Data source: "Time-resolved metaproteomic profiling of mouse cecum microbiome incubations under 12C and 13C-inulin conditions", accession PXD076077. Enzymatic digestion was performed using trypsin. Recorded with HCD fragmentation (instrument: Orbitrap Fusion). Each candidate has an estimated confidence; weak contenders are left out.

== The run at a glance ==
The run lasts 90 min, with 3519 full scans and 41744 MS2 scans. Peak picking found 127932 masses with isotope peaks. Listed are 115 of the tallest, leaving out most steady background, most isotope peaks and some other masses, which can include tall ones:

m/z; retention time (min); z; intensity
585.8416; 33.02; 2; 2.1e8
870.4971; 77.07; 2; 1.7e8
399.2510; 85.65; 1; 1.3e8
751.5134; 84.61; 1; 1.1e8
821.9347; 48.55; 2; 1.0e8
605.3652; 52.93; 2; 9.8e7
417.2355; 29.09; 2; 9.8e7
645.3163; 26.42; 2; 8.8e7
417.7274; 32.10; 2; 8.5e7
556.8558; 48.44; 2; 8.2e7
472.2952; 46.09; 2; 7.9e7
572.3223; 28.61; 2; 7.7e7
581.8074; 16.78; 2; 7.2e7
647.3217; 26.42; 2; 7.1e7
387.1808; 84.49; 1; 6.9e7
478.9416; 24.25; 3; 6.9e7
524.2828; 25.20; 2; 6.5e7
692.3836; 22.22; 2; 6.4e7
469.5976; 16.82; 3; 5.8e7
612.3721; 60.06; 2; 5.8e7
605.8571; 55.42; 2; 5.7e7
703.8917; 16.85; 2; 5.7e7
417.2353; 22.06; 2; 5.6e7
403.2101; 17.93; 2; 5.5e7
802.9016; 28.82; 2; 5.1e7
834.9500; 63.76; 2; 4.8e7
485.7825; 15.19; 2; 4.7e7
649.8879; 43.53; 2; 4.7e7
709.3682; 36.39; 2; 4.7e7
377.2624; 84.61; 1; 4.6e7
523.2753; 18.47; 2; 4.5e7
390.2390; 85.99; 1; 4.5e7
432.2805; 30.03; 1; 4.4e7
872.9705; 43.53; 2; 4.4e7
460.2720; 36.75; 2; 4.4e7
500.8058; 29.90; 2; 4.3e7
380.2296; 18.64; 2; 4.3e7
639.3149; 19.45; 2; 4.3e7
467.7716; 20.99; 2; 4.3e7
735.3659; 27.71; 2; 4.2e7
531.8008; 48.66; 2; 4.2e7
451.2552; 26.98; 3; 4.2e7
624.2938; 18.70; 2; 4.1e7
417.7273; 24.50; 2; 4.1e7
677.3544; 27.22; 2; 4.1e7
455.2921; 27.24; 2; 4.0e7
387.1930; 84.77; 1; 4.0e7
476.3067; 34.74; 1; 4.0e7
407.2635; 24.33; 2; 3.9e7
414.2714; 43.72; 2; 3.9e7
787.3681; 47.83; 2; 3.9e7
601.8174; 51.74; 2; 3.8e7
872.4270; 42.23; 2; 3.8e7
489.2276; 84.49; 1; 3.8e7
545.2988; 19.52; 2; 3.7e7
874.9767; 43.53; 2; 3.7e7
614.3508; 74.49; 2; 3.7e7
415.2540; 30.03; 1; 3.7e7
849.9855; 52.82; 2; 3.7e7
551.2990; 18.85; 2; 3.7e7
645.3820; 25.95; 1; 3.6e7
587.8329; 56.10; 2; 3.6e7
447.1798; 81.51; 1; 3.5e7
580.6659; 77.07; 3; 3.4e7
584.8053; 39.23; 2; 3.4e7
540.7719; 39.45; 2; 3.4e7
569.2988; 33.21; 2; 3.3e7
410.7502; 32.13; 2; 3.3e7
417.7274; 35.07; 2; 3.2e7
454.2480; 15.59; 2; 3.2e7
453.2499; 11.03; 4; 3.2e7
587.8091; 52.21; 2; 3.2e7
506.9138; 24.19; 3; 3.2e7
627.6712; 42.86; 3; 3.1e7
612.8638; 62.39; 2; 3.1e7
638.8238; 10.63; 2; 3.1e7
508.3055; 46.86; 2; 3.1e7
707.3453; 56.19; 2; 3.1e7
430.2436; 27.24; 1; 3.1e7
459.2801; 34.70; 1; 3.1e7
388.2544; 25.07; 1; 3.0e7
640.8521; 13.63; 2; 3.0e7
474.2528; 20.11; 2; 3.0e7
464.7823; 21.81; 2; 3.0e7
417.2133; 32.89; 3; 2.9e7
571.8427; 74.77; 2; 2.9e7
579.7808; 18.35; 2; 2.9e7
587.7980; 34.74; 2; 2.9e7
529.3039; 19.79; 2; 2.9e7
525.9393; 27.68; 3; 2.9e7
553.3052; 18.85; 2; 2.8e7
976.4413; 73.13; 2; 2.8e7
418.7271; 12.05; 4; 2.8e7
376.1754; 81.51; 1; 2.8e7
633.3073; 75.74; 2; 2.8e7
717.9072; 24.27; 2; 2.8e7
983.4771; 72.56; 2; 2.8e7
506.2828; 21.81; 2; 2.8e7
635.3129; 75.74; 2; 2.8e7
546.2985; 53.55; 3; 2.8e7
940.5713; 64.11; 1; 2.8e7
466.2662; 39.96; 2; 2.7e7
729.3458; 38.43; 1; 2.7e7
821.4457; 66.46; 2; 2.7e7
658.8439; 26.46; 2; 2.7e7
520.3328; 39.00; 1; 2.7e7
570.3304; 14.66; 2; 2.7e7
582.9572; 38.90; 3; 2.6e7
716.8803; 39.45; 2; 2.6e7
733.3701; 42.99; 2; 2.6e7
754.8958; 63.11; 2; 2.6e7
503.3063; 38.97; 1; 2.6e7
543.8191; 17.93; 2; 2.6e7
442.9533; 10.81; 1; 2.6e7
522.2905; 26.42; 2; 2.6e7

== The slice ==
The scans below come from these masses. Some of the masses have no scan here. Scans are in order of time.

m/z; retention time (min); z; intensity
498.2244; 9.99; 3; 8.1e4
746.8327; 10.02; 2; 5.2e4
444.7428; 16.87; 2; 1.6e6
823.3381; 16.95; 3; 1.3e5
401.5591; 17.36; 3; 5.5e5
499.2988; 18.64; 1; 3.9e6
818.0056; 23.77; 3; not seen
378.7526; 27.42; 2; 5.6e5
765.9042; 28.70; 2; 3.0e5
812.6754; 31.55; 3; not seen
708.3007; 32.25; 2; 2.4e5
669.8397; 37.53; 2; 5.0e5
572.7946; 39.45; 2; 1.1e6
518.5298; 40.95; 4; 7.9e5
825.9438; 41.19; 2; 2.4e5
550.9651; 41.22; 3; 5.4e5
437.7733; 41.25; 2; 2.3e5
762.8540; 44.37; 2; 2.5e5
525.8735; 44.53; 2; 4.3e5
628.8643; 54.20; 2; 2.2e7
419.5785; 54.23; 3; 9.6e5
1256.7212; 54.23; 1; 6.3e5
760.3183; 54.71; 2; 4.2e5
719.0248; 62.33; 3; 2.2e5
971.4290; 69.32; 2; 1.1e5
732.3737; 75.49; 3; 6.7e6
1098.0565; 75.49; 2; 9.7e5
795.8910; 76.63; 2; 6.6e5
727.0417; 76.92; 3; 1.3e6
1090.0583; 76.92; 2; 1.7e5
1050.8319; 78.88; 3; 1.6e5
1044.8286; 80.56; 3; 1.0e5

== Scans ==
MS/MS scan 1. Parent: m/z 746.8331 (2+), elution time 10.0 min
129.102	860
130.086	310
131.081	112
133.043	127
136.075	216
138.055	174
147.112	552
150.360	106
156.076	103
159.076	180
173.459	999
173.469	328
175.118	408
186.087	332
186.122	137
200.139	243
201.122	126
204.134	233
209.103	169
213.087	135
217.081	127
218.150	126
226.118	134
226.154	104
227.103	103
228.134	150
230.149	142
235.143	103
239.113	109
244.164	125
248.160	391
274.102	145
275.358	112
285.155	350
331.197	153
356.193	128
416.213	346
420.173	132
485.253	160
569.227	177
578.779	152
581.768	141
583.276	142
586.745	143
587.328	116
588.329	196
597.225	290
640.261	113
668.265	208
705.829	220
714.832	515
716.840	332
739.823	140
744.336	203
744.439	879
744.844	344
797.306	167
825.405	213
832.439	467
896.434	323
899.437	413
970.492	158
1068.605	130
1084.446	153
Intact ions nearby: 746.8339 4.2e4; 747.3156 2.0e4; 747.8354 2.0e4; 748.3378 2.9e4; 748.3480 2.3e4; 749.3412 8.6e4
Interpretation: SADGEHAELTSM(+15.99)TK - 99%
Identified fragments: 147.112 y1, 248.160 y2, 583.276 y5, 825.405 y7, 896.434 y8, 581.768 y10^2, 159.076 b2, 274.102 b3, 597.225 b6, 668.265 b7, 797.306 b8, 129.102 y1-H2O, 130.086 y1-NH3, 230.149 y2-H2O, 331.197 y3-CH4SO, 832.439 y8-CH4SO, 131.081 a2, 569.227 a6, 714.832 parent-CH4SO^2

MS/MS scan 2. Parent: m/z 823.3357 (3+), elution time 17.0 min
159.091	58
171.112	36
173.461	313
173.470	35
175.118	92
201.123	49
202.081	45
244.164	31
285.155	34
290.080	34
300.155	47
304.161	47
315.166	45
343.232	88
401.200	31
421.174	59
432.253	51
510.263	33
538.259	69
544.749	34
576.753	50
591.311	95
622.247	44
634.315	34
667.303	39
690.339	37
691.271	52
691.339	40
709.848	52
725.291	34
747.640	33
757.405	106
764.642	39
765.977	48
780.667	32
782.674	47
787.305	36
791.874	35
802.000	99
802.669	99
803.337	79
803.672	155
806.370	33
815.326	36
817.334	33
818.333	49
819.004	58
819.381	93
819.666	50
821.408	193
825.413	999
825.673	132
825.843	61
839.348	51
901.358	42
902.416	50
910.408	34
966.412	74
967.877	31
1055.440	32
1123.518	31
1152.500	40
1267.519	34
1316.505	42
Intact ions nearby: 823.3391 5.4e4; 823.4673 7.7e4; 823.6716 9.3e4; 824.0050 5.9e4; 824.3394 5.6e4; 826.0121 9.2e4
Interpretation: IGETHEGDSQM(+15.99)DWM(+15.99)EEEKER - 99%
Identified fragments: 175.118 y1, 304.161 y2, 432.253 y3, 690.339 y5, 819.381 y6, 966.412 y7, 1152.500 y8, 576.753 y8^2, 1267.519 y9, 815.326 y12^2, 901.358 y14^2, 171.112 b2, 300.155 b3, 401.200 b4, 538.259 b5, 667.303 b6, 839.348 b8, 1316.505 b12, 902.416 y7-CH4SO, 544.749 y8-CH4SO^2, 510.263 a5, 802.000 parent-CH4SO^3, 817.334 parent-H2O^3, 159.091 immonium W

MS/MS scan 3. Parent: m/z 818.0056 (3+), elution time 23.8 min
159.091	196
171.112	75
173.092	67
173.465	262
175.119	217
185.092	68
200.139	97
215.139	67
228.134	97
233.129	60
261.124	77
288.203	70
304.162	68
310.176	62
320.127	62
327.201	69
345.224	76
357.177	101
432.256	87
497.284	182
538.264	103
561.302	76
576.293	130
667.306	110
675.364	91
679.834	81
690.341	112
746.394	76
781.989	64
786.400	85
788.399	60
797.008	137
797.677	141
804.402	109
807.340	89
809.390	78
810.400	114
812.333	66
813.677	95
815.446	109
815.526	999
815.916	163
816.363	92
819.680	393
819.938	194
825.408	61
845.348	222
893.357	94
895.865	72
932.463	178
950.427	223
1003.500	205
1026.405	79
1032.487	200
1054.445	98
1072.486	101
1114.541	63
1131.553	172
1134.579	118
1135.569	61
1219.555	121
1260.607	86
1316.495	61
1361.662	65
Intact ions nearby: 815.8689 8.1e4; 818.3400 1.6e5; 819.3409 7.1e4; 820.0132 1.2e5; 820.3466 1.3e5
Against scan 2, this peptide measures about 15.99 Da lighter. Recurring here: that scan's b2, b5, b6, b12, y1, y2, y3 and y5. Moved by the same mass, divided by the ion's charge: that scan's y7 to 950.427, y12^2 to 807.340, y14^2 to 893.357.
Interpretation: IGETHEGDSQM(+15.99)DWMEEEKER - 98%
Identified fragments: 175.119 y1, 304.162 y2, 432.256 y3, 561.302 y4, 690.341 y5, 950.427 y7, 807.340 y12^2, 893.357 y14^2, 1026.405 y16^2, 171.112 b2, 538.264 b5, 667.306 b6, 1054.445 b10, 1316.495 b12, 812.333 parent-NH3^3, 159.091 immonium W

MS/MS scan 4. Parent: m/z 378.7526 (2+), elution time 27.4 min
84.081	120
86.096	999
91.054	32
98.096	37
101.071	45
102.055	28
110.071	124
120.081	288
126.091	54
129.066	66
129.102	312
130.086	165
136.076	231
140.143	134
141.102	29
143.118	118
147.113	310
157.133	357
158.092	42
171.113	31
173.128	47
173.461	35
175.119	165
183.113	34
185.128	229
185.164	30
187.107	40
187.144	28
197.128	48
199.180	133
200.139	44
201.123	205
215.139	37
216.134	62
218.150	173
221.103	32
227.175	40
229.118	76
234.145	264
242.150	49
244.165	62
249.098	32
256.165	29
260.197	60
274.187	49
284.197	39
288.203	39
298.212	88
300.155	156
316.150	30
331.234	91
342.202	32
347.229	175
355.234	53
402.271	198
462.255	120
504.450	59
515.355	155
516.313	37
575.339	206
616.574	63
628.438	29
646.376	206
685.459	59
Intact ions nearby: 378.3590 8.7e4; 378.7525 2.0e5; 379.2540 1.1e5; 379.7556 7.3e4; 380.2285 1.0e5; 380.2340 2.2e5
Interpretation: AGLIALAK - 95%
Identified fragments: 147.113 y1, 218.150 y2, 331.234 y3, 402.271 y4, 515.355 y5, 628.438 y6, 685.459 y7, 129.066 b2, 242.150 b3, 355.234 b4, 129.102 y1-H2O, 130.086 y1-NH3, 200.139 y2-H2O, 201.123 y2-NH3, 101.071 a2, 256.165 internal ALA, 284.197 internal GLI, 298.212 internal LIA, 84.081 immonium K-NH3, 86.096 immonium L/I

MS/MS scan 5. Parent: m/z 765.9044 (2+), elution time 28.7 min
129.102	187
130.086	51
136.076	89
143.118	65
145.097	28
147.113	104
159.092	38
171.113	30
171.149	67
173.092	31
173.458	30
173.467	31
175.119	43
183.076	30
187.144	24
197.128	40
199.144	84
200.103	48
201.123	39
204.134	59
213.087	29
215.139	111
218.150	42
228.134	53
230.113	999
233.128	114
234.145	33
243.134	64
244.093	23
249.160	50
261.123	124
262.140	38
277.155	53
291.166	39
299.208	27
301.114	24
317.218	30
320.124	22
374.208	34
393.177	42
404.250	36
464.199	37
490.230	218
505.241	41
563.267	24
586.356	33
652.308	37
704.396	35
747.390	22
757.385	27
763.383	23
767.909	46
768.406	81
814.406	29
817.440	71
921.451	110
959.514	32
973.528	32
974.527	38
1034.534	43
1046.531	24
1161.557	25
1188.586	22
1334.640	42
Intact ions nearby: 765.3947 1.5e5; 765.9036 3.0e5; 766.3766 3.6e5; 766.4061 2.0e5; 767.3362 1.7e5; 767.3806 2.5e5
Interpretation: KLQDGEITAEDLAK - 90%
Identified fragments: 147.113 y1, 218.150 y2, 747.390 y7, 1046.531 y10, 1161.557 y11, 129.102 y1-H2O, 130.086 y1-NH3, 201.123 y2-NH3, 757.385 parent-NH3^2

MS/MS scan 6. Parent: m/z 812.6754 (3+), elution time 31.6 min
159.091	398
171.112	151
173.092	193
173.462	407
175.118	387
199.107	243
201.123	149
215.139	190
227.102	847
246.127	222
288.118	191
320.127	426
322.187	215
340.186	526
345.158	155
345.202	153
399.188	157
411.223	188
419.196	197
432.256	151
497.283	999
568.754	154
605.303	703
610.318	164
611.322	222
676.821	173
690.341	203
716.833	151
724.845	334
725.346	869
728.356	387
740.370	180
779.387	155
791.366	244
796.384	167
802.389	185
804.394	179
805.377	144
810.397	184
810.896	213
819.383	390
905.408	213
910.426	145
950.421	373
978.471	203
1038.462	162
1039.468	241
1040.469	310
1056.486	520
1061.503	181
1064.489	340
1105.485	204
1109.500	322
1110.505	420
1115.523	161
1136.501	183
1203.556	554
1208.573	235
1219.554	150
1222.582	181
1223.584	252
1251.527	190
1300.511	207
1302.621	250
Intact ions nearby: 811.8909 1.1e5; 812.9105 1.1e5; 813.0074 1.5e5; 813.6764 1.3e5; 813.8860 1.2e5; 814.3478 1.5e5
Compared with scan 3, this peptide measures about 15.99 Da lighter. Recurring here: scan 3's b2, y1, y3, y5 and y7. Shifted by that mass: that scan's b12 to 1300.511.
Interpretation: IGETHEGDSQMDWMEEEKER - 90%
Identified fragments: 175.118 y1, 432.256 y3, 690.341 y5, 819.383 y6, 950.421 y7, 1136.501 y8, 568.754 y8^2, 1251.527 y9, 171.112 b2, 1300.511 b12, 159.091 immonium W

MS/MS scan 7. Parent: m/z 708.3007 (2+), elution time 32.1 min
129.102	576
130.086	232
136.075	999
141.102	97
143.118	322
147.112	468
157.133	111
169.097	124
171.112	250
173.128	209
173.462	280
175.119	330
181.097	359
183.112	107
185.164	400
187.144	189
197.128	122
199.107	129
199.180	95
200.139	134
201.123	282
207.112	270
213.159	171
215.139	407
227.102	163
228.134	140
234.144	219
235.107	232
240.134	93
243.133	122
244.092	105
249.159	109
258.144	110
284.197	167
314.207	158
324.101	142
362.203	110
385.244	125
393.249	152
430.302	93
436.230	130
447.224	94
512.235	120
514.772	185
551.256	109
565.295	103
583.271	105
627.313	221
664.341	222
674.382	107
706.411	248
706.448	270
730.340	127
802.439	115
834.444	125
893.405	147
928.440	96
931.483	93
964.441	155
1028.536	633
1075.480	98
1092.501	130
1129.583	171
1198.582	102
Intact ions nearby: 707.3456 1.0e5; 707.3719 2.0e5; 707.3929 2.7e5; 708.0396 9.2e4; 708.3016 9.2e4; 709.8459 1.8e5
Interpretation: YC(+57.02)QAYFAYDSK - 99%
Identified fragments: 147.112 y1, 234.144 y2, 512.235 y4, 583.271 y5, 730.340 y6, 893.405 y7, 964.441 y8, 1092.501 y9, 324.101 b2, 129.102 y1-H2O, 130.086 y1-NH3, 1075.480 y9-NH3, 136.075 immonium Y

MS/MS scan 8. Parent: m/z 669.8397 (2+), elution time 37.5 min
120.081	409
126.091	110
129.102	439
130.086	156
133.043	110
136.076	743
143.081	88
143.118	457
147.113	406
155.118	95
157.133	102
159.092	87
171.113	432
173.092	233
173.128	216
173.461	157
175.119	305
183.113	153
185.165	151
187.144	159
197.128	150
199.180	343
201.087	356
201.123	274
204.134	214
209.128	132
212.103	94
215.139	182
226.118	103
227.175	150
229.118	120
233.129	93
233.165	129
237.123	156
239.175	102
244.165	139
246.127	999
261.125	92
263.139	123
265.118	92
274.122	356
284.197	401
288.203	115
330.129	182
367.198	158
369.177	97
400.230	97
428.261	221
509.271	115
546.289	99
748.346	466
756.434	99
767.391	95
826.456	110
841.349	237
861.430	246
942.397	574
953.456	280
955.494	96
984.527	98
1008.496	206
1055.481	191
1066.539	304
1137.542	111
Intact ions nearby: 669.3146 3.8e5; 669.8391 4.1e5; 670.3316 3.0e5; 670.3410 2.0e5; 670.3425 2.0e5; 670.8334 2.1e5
Interpretation: AVLITGC(+57.02)DTGFGK - 99%
Identified fragments: 147.113 y1, 204.134 y2, 509.271 y5, 841.349 y8, 942.397 y9, 1055.481 y10, 171.113 b2, 284.197 b3, 129.102 y1-H2O, 130.086 y1-NH3, 143.118 a2, 120.081 immonium F, 133.043 immonium C(cam)

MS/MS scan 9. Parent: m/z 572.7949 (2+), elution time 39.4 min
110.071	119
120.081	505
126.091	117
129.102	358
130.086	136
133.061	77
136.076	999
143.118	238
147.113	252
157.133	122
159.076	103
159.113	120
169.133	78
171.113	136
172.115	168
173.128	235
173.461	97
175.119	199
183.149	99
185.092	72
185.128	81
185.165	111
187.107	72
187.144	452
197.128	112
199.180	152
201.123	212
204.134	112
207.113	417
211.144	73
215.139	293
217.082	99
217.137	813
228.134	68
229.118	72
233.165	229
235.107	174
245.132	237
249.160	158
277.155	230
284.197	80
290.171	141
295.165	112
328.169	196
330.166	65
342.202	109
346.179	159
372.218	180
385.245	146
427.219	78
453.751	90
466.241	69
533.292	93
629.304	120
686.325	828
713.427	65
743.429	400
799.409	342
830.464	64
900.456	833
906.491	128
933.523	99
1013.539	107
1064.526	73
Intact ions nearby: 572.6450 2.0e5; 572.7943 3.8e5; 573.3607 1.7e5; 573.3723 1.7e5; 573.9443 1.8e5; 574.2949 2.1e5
Interpretation: MLTIGYQYR - 99%
Identified fragments: 175.119 y1, 466.241 y3, 629.304 y4, 686.325 y5, 799.409 y6, 900.456 y7, 1013.539 y8, 245.132 b2, 346.179 b3, 328.169 b3-H2O, 217.137 a2, 385.245 internal LTIG, 136.076 immonium Y

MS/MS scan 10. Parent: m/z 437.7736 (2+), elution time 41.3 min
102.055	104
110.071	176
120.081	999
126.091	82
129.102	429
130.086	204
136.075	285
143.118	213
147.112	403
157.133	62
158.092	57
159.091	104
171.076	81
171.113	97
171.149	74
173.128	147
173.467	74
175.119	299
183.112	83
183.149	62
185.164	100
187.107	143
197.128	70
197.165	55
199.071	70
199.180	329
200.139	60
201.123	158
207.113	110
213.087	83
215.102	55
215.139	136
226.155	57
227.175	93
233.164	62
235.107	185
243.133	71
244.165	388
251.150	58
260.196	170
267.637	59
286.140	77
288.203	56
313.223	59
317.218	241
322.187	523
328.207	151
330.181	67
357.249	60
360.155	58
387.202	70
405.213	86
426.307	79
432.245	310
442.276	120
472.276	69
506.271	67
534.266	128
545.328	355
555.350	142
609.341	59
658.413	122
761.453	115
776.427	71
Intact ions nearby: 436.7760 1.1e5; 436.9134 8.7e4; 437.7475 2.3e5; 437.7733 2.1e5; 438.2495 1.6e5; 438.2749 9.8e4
Interpretation: LGFTVIPK - 75%
Identified fragments: 147.112 y1, 244.165 y2, 357.249 y3, 761.453 y7, 171.113 b2, 129.102 y1-H2O, 130.086 y1-NH3, 226.155 y2-H2O, 143.118 a2, 405.213 internal GFTV, 120.081 immonium F

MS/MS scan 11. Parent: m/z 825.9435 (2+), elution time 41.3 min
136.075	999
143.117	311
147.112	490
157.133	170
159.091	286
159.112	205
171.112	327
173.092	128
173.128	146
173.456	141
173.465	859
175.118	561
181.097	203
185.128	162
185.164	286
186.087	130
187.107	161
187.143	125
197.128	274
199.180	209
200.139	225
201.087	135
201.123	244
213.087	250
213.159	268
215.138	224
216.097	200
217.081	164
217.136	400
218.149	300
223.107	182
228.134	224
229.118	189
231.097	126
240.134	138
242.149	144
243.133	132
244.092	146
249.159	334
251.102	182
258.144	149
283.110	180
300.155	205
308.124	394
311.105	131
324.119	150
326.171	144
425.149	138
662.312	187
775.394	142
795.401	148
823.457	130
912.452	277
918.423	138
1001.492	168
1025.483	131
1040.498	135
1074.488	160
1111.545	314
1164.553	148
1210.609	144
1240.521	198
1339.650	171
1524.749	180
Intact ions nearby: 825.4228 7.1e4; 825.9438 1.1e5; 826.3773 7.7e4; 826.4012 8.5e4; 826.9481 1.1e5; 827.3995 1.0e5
Interpretation: LVVEVAQHLGDDTVR - 99%
Identified fragments: 175.118 y1, 662.312 y6, 775.394 y7, 912.452 y8, 1040.498 y9, 1111.545 y10, 1210.609 y11, 1339.650 y12, 213.159 b2, 185.164 a2

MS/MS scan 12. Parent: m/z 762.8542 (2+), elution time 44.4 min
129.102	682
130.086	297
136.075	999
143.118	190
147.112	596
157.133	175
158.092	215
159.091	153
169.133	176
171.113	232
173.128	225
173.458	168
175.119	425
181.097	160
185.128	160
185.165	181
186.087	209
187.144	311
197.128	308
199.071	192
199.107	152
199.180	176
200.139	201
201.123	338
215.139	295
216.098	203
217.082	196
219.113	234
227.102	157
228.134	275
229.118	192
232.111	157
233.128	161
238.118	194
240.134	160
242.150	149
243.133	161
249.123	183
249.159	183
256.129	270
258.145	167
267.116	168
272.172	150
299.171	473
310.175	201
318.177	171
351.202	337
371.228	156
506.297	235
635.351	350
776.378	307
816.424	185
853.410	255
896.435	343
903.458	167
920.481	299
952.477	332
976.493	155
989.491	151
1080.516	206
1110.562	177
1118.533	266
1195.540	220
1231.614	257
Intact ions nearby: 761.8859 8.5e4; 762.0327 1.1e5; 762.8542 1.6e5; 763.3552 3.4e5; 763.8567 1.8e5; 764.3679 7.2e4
Interpretation: ESIDC(+57.02)GDIGAGVGFK - 99%
Identified fragments: 147.112 y1, 351.202 y3, 635.351 y7, 318.177 y7^2, 920.481 y10, 1080.516 y11, 1195.540 y12, 217.082 b2, 129.102 y1-H2O, 130.086 y1-NH3, 903.458 y10-NH3, 199.071 b2-H2O

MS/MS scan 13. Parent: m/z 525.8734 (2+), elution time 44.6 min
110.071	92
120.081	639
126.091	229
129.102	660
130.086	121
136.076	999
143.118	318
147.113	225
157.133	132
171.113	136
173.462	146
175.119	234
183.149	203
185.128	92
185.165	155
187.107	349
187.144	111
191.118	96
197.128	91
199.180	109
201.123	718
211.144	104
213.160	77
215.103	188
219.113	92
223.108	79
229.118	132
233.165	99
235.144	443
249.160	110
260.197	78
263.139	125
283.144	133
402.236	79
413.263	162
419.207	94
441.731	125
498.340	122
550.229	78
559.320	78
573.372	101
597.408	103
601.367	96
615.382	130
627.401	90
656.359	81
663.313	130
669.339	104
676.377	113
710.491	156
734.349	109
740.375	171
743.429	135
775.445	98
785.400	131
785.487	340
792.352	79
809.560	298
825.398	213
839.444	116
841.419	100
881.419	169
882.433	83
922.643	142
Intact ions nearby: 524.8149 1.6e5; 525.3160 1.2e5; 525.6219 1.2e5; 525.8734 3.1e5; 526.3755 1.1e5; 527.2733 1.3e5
Interpretation: KLVIVPILR - 90%
Identified fragments: 175.119 y1, 498.340 y4, 597.408 y5, 710.491 y6, 809.560 y7, 922.643 y8

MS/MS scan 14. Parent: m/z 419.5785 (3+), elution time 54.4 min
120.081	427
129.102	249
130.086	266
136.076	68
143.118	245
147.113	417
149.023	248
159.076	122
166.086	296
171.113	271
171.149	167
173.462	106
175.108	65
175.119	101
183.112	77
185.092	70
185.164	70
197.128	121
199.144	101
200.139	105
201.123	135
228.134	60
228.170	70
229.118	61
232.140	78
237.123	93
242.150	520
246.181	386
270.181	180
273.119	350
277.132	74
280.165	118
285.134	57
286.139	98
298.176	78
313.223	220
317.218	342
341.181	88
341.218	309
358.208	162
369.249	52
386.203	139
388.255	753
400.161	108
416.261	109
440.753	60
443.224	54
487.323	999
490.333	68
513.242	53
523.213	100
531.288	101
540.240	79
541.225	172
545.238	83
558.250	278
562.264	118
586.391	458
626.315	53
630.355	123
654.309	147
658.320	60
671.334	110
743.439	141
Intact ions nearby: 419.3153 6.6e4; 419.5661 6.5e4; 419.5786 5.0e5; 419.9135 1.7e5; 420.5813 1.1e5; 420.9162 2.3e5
Interpretation: TGNIGDIVVAAVK - 99%
Identified fragments: 147.113 y1, 246.181 y2, 317.218 y3, 388.255 y4, 487.323 y5, 586.391 y6, 159.076 b2, 273.119 b3, 386.203 b4, 443.224 b5, 558.250 b6, 671.334 b7, 129.102 y1-H2O, 130.086 y1-NH3, 228.170 y2-H2O, 540.240 b6-H2O, 541.225 b6-NH3, 654.309 b7-NH3, 358.208 a4, 143.118 internal IG-CO, 171.113 internal IG, 171.149 internal VV-CO, 199.144 internal VV, 200.139 internal NI-CO, 201.123 internal DI-CO, 228.134 internal NI, 229.118 internal DI, 242.150 internal VAA, 270.181 internal VVA, 286.139 internal IGD, 341.218 internal VVAA

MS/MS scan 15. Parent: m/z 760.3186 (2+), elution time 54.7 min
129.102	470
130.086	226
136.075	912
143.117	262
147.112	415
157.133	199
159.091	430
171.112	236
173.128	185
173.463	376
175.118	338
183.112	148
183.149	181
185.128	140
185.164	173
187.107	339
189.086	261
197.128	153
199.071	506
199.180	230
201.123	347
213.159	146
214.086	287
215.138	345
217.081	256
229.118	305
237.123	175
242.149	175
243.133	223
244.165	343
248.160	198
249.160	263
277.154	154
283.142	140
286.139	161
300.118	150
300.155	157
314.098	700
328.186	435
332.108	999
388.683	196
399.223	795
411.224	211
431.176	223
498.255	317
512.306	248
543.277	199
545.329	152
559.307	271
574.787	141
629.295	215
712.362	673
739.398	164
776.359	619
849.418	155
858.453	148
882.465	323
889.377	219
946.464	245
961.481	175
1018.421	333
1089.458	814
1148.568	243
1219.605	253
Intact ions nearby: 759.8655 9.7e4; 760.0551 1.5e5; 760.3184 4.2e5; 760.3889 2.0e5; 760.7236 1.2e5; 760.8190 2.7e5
Interpretation: DTDVAEEMMSYTK - 99%
Identified fragments: 147.112 y1, 248.160 y2, 411.224 y3, 498.255 y4, 629.295 y5, 889.377 y7, 1018.421 y8, 1089.458 y9, 217.081 b2, 332.108 b3, 431.176 b4, 129.102 y1-H2O, 130.086 y1-NH3, 199.071 b2-H2O, 314.098 b3-H2O, 189.086 a2, 286.139 internal DVA, 300.155 internal VAE, 136.075 immonium Y

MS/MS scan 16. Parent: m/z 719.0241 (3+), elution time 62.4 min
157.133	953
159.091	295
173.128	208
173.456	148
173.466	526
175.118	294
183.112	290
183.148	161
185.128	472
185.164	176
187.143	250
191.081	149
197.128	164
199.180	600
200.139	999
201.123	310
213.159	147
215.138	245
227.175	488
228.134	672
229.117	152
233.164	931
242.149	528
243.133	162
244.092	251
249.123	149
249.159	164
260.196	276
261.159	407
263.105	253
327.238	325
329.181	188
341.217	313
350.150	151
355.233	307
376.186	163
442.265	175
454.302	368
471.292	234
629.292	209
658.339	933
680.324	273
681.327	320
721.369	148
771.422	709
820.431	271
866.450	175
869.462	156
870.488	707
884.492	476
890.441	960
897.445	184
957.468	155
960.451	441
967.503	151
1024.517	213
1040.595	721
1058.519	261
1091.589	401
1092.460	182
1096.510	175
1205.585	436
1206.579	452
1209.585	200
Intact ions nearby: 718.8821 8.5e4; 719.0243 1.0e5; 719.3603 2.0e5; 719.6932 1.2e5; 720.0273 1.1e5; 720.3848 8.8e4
Interpretation: FLDPPLHEFVPTEEEDIK - 90%
Identified fragments: 260.196 y2, 960.451 y8, 1206.579 y10, 890.441 y15^2, 261.159 b2, 376.186 b3, 820.431 b7, 233.164 a2

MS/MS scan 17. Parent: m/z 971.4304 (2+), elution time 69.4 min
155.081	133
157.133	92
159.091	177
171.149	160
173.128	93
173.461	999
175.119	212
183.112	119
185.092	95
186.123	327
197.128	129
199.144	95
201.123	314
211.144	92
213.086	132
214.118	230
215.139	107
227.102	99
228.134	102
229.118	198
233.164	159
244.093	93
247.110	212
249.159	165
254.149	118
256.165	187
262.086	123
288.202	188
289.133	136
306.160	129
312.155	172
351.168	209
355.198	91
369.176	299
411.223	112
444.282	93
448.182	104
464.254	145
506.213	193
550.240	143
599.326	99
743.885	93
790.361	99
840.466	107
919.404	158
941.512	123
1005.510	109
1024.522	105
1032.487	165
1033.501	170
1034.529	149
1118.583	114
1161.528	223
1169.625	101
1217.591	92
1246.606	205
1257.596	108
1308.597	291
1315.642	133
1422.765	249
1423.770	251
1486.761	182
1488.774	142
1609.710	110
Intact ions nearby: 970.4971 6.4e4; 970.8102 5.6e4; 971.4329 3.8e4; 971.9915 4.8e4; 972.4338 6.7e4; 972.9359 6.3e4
Interpretation: WFDNAFELENGIGC(+57.02)NR - 90%
Identified fragments: 175.119 y1, 506.213 y4, 790.361 y7, 919.404 y8, 1032.487 y9, 1161.528 y10, 1308.597 y11, 306.160 a2, 159.091 immonium W

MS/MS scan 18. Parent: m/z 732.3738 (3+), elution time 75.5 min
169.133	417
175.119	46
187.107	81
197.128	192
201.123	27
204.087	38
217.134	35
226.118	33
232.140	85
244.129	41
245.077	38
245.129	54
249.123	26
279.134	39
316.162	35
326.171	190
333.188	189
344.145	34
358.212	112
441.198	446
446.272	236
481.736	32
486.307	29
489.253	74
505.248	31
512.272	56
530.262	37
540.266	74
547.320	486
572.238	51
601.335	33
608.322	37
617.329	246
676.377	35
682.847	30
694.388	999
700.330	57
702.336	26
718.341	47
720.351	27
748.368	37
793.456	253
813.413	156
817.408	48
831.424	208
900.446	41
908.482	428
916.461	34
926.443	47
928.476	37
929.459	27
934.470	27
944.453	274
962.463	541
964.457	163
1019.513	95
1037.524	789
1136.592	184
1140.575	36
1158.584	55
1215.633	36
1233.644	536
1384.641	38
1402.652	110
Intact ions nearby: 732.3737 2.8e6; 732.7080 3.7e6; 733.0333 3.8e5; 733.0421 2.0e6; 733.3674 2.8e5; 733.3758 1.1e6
Interpretation: DVDKP(+15.99)FLMPIEDVFSITGR - 90%
Identified fragments: 175.119 y1, 232.140 y2, 333.188 y3, 446.272 y4, 1136.592 y10, 1233.644 y11, 617.329 y11^2, 682.847 y12^2, 718.341 b6, 831.424 b7, 962.463 b8, 481.736 b8^2, 530.262 b9^2, 316.162 y3-NH3, 1215.633 y11-H2O, 608.322 y11-H2O^2, 441.198 b4-NH3, 700.330 b6-H2O, 813.413 b7-H2O, 944.453 b8-H2O, 187.107 a2, 934.470 a8, 344.145 internal EDV, 489.253 internal FLMP, 505.248 internal P(+15.99)FLM

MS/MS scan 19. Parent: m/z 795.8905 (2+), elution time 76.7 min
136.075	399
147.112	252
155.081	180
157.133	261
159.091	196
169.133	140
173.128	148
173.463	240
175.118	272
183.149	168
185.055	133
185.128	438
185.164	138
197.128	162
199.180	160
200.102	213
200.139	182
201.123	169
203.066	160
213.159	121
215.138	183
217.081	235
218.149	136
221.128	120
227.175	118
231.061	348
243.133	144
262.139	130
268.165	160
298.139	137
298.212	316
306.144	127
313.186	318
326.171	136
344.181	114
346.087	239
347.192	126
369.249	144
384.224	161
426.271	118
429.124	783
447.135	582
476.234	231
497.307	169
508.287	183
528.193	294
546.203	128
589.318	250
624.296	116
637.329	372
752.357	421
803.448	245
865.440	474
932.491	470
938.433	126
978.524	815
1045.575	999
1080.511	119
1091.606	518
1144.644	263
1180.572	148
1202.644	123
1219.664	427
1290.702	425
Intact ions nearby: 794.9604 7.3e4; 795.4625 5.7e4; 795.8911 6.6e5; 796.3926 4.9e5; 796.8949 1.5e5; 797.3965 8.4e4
Interpretation: DDDTVIE(+14.02)TVIEEAK - 30%
Identified fragments: 147.112 y1, 218.149 y2, 347.192 y3, 476.234 y4, 589.318 y5, 932.491 y8, 1045.575 y9, 1144.644 y10, 231.061 b2, 346.087 b3, 447.135 b4, 546.203 b5, 200.139 y2-H2O, 201.123 y2-NH3, 429.124 b4-H2O, 528.193 b5-H2O, 203.066 a2, 326.171 internal E(+14.02)TV-H2O, 344.181 internal E(+14.02)TV

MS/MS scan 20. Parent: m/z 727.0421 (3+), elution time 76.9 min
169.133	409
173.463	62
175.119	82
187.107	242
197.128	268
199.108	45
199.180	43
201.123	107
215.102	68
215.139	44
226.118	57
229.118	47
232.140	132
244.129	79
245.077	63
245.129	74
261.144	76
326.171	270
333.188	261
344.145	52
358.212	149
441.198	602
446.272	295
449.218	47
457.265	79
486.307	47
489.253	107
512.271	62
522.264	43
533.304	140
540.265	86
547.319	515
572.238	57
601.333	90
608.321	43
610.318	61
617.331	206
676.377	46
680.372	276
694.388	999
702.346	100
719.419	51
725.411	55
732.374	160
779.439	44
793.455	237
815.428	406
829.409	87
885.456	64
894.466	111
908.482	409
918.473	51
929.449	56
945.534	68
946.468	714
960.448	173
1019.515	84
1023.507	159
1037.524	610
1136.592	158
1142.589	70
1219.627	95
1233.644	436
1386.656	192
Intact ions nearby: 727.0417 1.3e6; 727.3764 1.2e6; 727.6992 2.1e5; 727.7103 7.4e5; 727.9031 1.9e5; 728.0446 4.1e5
Relative to scan 18, this peptide measures about 16.00 Da lighter. Shared peaks include that scan's y1, y2, y3, y4, y10, y11 and y11^2. Moved by the same mass, divided by the ion's charge: that scan's b6 to 702.346, b7 to 815.428, b8 to 946.468, b9^2 to 522.264.
Interpretation: DVDKPFLMPIEDVFSITGR - 99%
Identified fragments: 175.119 y1, 232.140 y2, 333.188 y3, 446.272 y4, 533.304 y5, 680.372 y6, 779.439 y7, 894.466 y8, 1023.507 y9, 1136.592 y10, 1233.644 y11, 617.331 y11^2, 215.102 b2, 702.346 b6, 815.428 b7, 946.468 b8, 522.264 b9^2, 608.321 y11-H2O^2, 441.198 b4-NH3, 929.449 b8-NH3, 187.107 a2, 918.473 a8, 197.128 internal IT-H2O, 201.123 internal SI, 215.139 internal IT, 244.129 internal DK, 245.077 internal ED, 245.129 internal PF, 344.145 internal EDV, 358.212 internal PFL, 486.307 internal KPFL, 489.253 internal PFLM

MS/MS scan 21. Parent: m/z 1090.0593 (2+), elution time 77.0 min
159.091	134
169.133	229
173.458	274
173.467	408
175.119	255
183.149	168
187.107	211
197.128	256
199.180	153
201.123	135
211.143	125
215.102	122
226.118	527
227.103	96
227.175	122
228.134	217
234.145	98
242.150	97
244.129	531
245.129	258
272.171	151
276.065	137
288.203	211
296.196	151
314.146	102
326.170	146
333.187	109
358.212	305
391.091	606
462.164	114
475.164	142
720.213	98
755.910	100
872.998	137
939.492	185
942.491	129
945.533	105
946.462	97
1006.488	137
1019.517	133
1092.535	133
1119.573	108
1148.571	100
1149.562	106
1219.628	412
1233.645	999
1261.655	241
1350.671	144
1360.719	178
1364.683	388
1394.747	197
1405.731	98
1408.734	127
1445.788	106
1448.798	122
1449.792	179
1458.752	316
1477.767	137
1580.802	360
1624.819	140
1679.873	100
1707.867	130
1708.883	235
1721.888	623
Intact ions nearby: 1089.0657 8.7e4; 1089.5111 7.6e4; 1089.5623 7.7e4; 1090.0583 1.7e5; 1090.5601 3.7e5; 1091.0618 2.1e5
Same neutral mass as scan 20, in a different charge state and at about the same time. Recurring here: scan 20's b2, b8, y1, y3 and y11.
Interpretation: DVDKPFLMPIEDVFSITGR - 90%
Identified fragments: 175.119 y1, 333.187 y3, 1233.645 y11, 1364.683 y12, 1477.767 y13, 1721.888 y15, 215.102 b2, 946.462 b8, 1006.488 y9-NH3, 1119.573 y10-NH3, 187.107 a2, 358.212 internal PFL

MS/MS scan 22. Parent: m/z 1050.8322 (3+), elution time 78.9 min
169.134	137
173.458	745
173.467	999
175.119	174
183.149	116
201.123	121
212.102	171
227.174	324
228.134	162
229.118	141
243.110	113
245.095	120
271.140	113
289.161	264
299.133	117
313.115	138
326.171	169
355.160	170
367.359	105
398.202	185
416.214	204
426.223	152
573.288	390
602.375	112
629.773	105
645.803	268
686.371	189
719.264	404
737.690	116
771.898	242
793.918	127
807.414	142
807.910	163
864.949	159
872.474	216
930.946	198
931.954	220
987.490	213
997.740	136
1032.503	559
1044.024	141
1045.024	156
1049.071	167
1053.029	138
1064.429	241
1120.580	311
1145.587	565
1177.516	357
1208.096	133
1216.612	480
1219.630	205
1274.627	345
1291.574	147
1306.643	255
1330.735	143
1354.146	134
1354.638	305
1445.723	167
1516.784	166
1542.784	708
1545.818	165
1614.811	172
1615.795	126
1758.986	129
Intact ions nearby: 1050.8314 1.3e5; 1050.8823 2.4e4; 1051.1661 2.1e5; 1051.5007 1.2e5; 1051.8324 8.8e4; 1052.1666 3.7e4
Interpretation: AN(+0.98)GSLC(+57.02)DPTFILSC(+57.02)APSNVIC(+57.02)SVIFHNR - 75%
Identified fragments: 175.119 y1, 289.161 y2, 426.223 y3, 573.288 y4, 686.371 y5, 872.474 y7, 1032.503 y8, 1145.587 y9, 1445.723 y12, 1542.784 y13, 771.898 y13^2, 807.414 y14^2, 930.946 y16^2, 987.490 y17^2, 1044.024 y18^2, 1216.612 y21^2, 1354.146 y23^2, 719.264 b7, 1064.429 b10, 1177.516 b11, 1208.096 y21-NH3^2, 313.115 b4-H2O, 201.123 internal SL, 227.174 internal IL, 299.133 internal PSN, 398.202 internal PSNV, 807.910 y14^2 iso1, 1354.638 y23^2 iso1

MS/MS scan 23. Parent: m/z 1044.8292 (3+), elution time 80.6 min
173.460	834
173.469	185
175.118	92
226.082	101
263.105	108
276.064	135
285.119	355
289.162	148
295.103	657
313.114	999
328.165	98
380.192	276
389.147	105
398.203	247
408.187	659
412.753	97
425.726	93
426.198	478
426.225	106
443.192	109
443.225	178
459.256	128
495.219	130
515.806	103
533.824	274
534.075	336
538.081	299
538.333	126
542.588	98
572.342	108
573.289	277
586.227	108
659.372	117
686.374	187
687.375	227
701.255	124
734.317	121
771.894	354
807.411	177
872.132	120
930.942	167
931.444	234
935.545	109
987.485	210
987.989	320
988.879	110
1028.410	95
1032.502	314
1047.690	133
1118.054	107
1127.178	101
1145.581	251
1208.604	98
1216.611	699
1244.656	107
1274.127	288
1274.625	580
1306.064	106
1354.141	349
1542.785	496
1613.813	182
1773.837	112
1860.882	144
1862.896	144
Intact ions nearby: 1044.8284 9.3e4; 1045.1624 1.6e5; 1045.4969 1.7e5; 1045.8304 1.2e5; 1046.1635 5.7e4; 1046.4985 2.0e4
Interpretation: AN(-17.03)GSLC(+57.02)DPTFILSC(+57.02)APSNVIC(+57.02)SVIFHNR - 70%
Identified fragments: 175.118 y1, 289.162 y2, 426.225 y3, 573.289 y4, 686.374 y5, 1032.502 y8, 1145.581 y9, 1244.656 y10, 1542.785 y13, 771.894 y13^2, 1613.813 y14, 807.411 y14^2, 1773.837 y15, 1860.882 y16, 930.942 y16^2, 987.485 y17^2, 1216.611 y21^2, 1274.127 y22^2, 1354.141 y23^2, 226.082 b3, 313.114 b4, 426.198 b5, 586.227 b6, 701.255 b7, 295.103 b4-H2O, 408.187 b5-H2O, 1028.410 b10-H2O, 285.119 a4, 398.203 a5, 276.064 internal C(+57.02)D, 389.147 internal LC(+57.02)D, 459.256 internal PTFI, 572.342 internal PTFIL, 659.372 internal PTFILS, 931.444 y16^2 iso1, 987.989 y17^2 iso1, 1274.625 y22^2 iso1

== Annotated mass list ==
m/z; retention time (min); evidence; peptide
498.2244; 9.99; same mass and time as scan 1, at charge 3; SADGEHAELTSM(+15.99)TK
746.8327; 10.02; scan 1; SADGEHAELTSM(+15.99)TK
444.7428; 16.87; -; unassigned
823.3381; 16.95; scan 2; IGETHEGDSQM(+15.99)DWM(+15.99)EEEKER
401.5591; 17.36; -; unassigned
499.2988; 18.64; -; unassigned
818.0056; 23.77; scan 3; IGETHEGDSQM(+15.99)DWMEEEKER
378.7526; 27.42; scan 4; AGLIALAK
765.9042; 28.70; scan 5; KLQDGEITAEDLAK
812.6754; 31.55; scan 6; IGETHEGDSQMDWMEEEKER
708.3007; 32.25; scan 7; YC(+57.02)QAYFAYDSK
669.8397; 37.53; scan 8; AVLITGC(+57.02)DTGFGK
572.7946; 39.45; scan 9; MLTIGYQYR
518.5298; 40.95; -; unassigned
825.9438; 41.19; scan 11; LVVEVAQHLGDDTVR
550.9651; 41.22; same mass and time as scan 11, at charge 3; LVVEVAQHLGDDTVR
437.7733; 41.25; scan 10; LGFTVIPK (uncertain)
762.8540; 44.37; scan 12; ESIDC(+57.02)GDIGAGVGFK
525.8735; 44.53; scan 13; KLVIVPILR
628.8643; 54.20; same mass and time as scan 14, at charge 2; TGNIGDIVVAAVK
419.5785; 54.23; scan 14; TGNIGDIVVAAVK
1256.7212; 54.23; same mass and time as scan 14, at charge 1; TGNIGDIVVAAVK
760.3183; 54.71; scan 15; DTDVAEEMMSYTK
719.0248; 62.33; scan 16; FLDPPLHEFVPTEEEDIK
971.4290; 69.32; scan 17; WFDNAFELENGIGC(+57.02)NR
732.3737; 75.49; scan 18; DVDKP(+15.99)FLMPIEDVFSITGR
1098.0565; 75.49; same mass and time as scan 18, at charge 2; DVDKP(+15.99)FLMPIEDVFSITGR
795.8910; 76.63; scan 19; DDDTVIE(+14.02)TVIEEAK (only a guess)
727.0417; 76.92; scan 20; DVDKPFLMPIEDVFSITGR
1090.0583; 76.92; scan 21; DVDKPFLMPIEDVFSITGR
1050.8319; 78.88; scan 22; AN(+0.98)GSLC(+57.02)DPTFILSC(+57.02)APSNVIC(+57.02)SVIFHNR (uncertain)
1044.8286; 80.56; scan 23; AN(-17.03)GSLC(+57.02)DPTFILSC(+57.02)APSNVIC(+57.02)SVIFHNR (uncertain)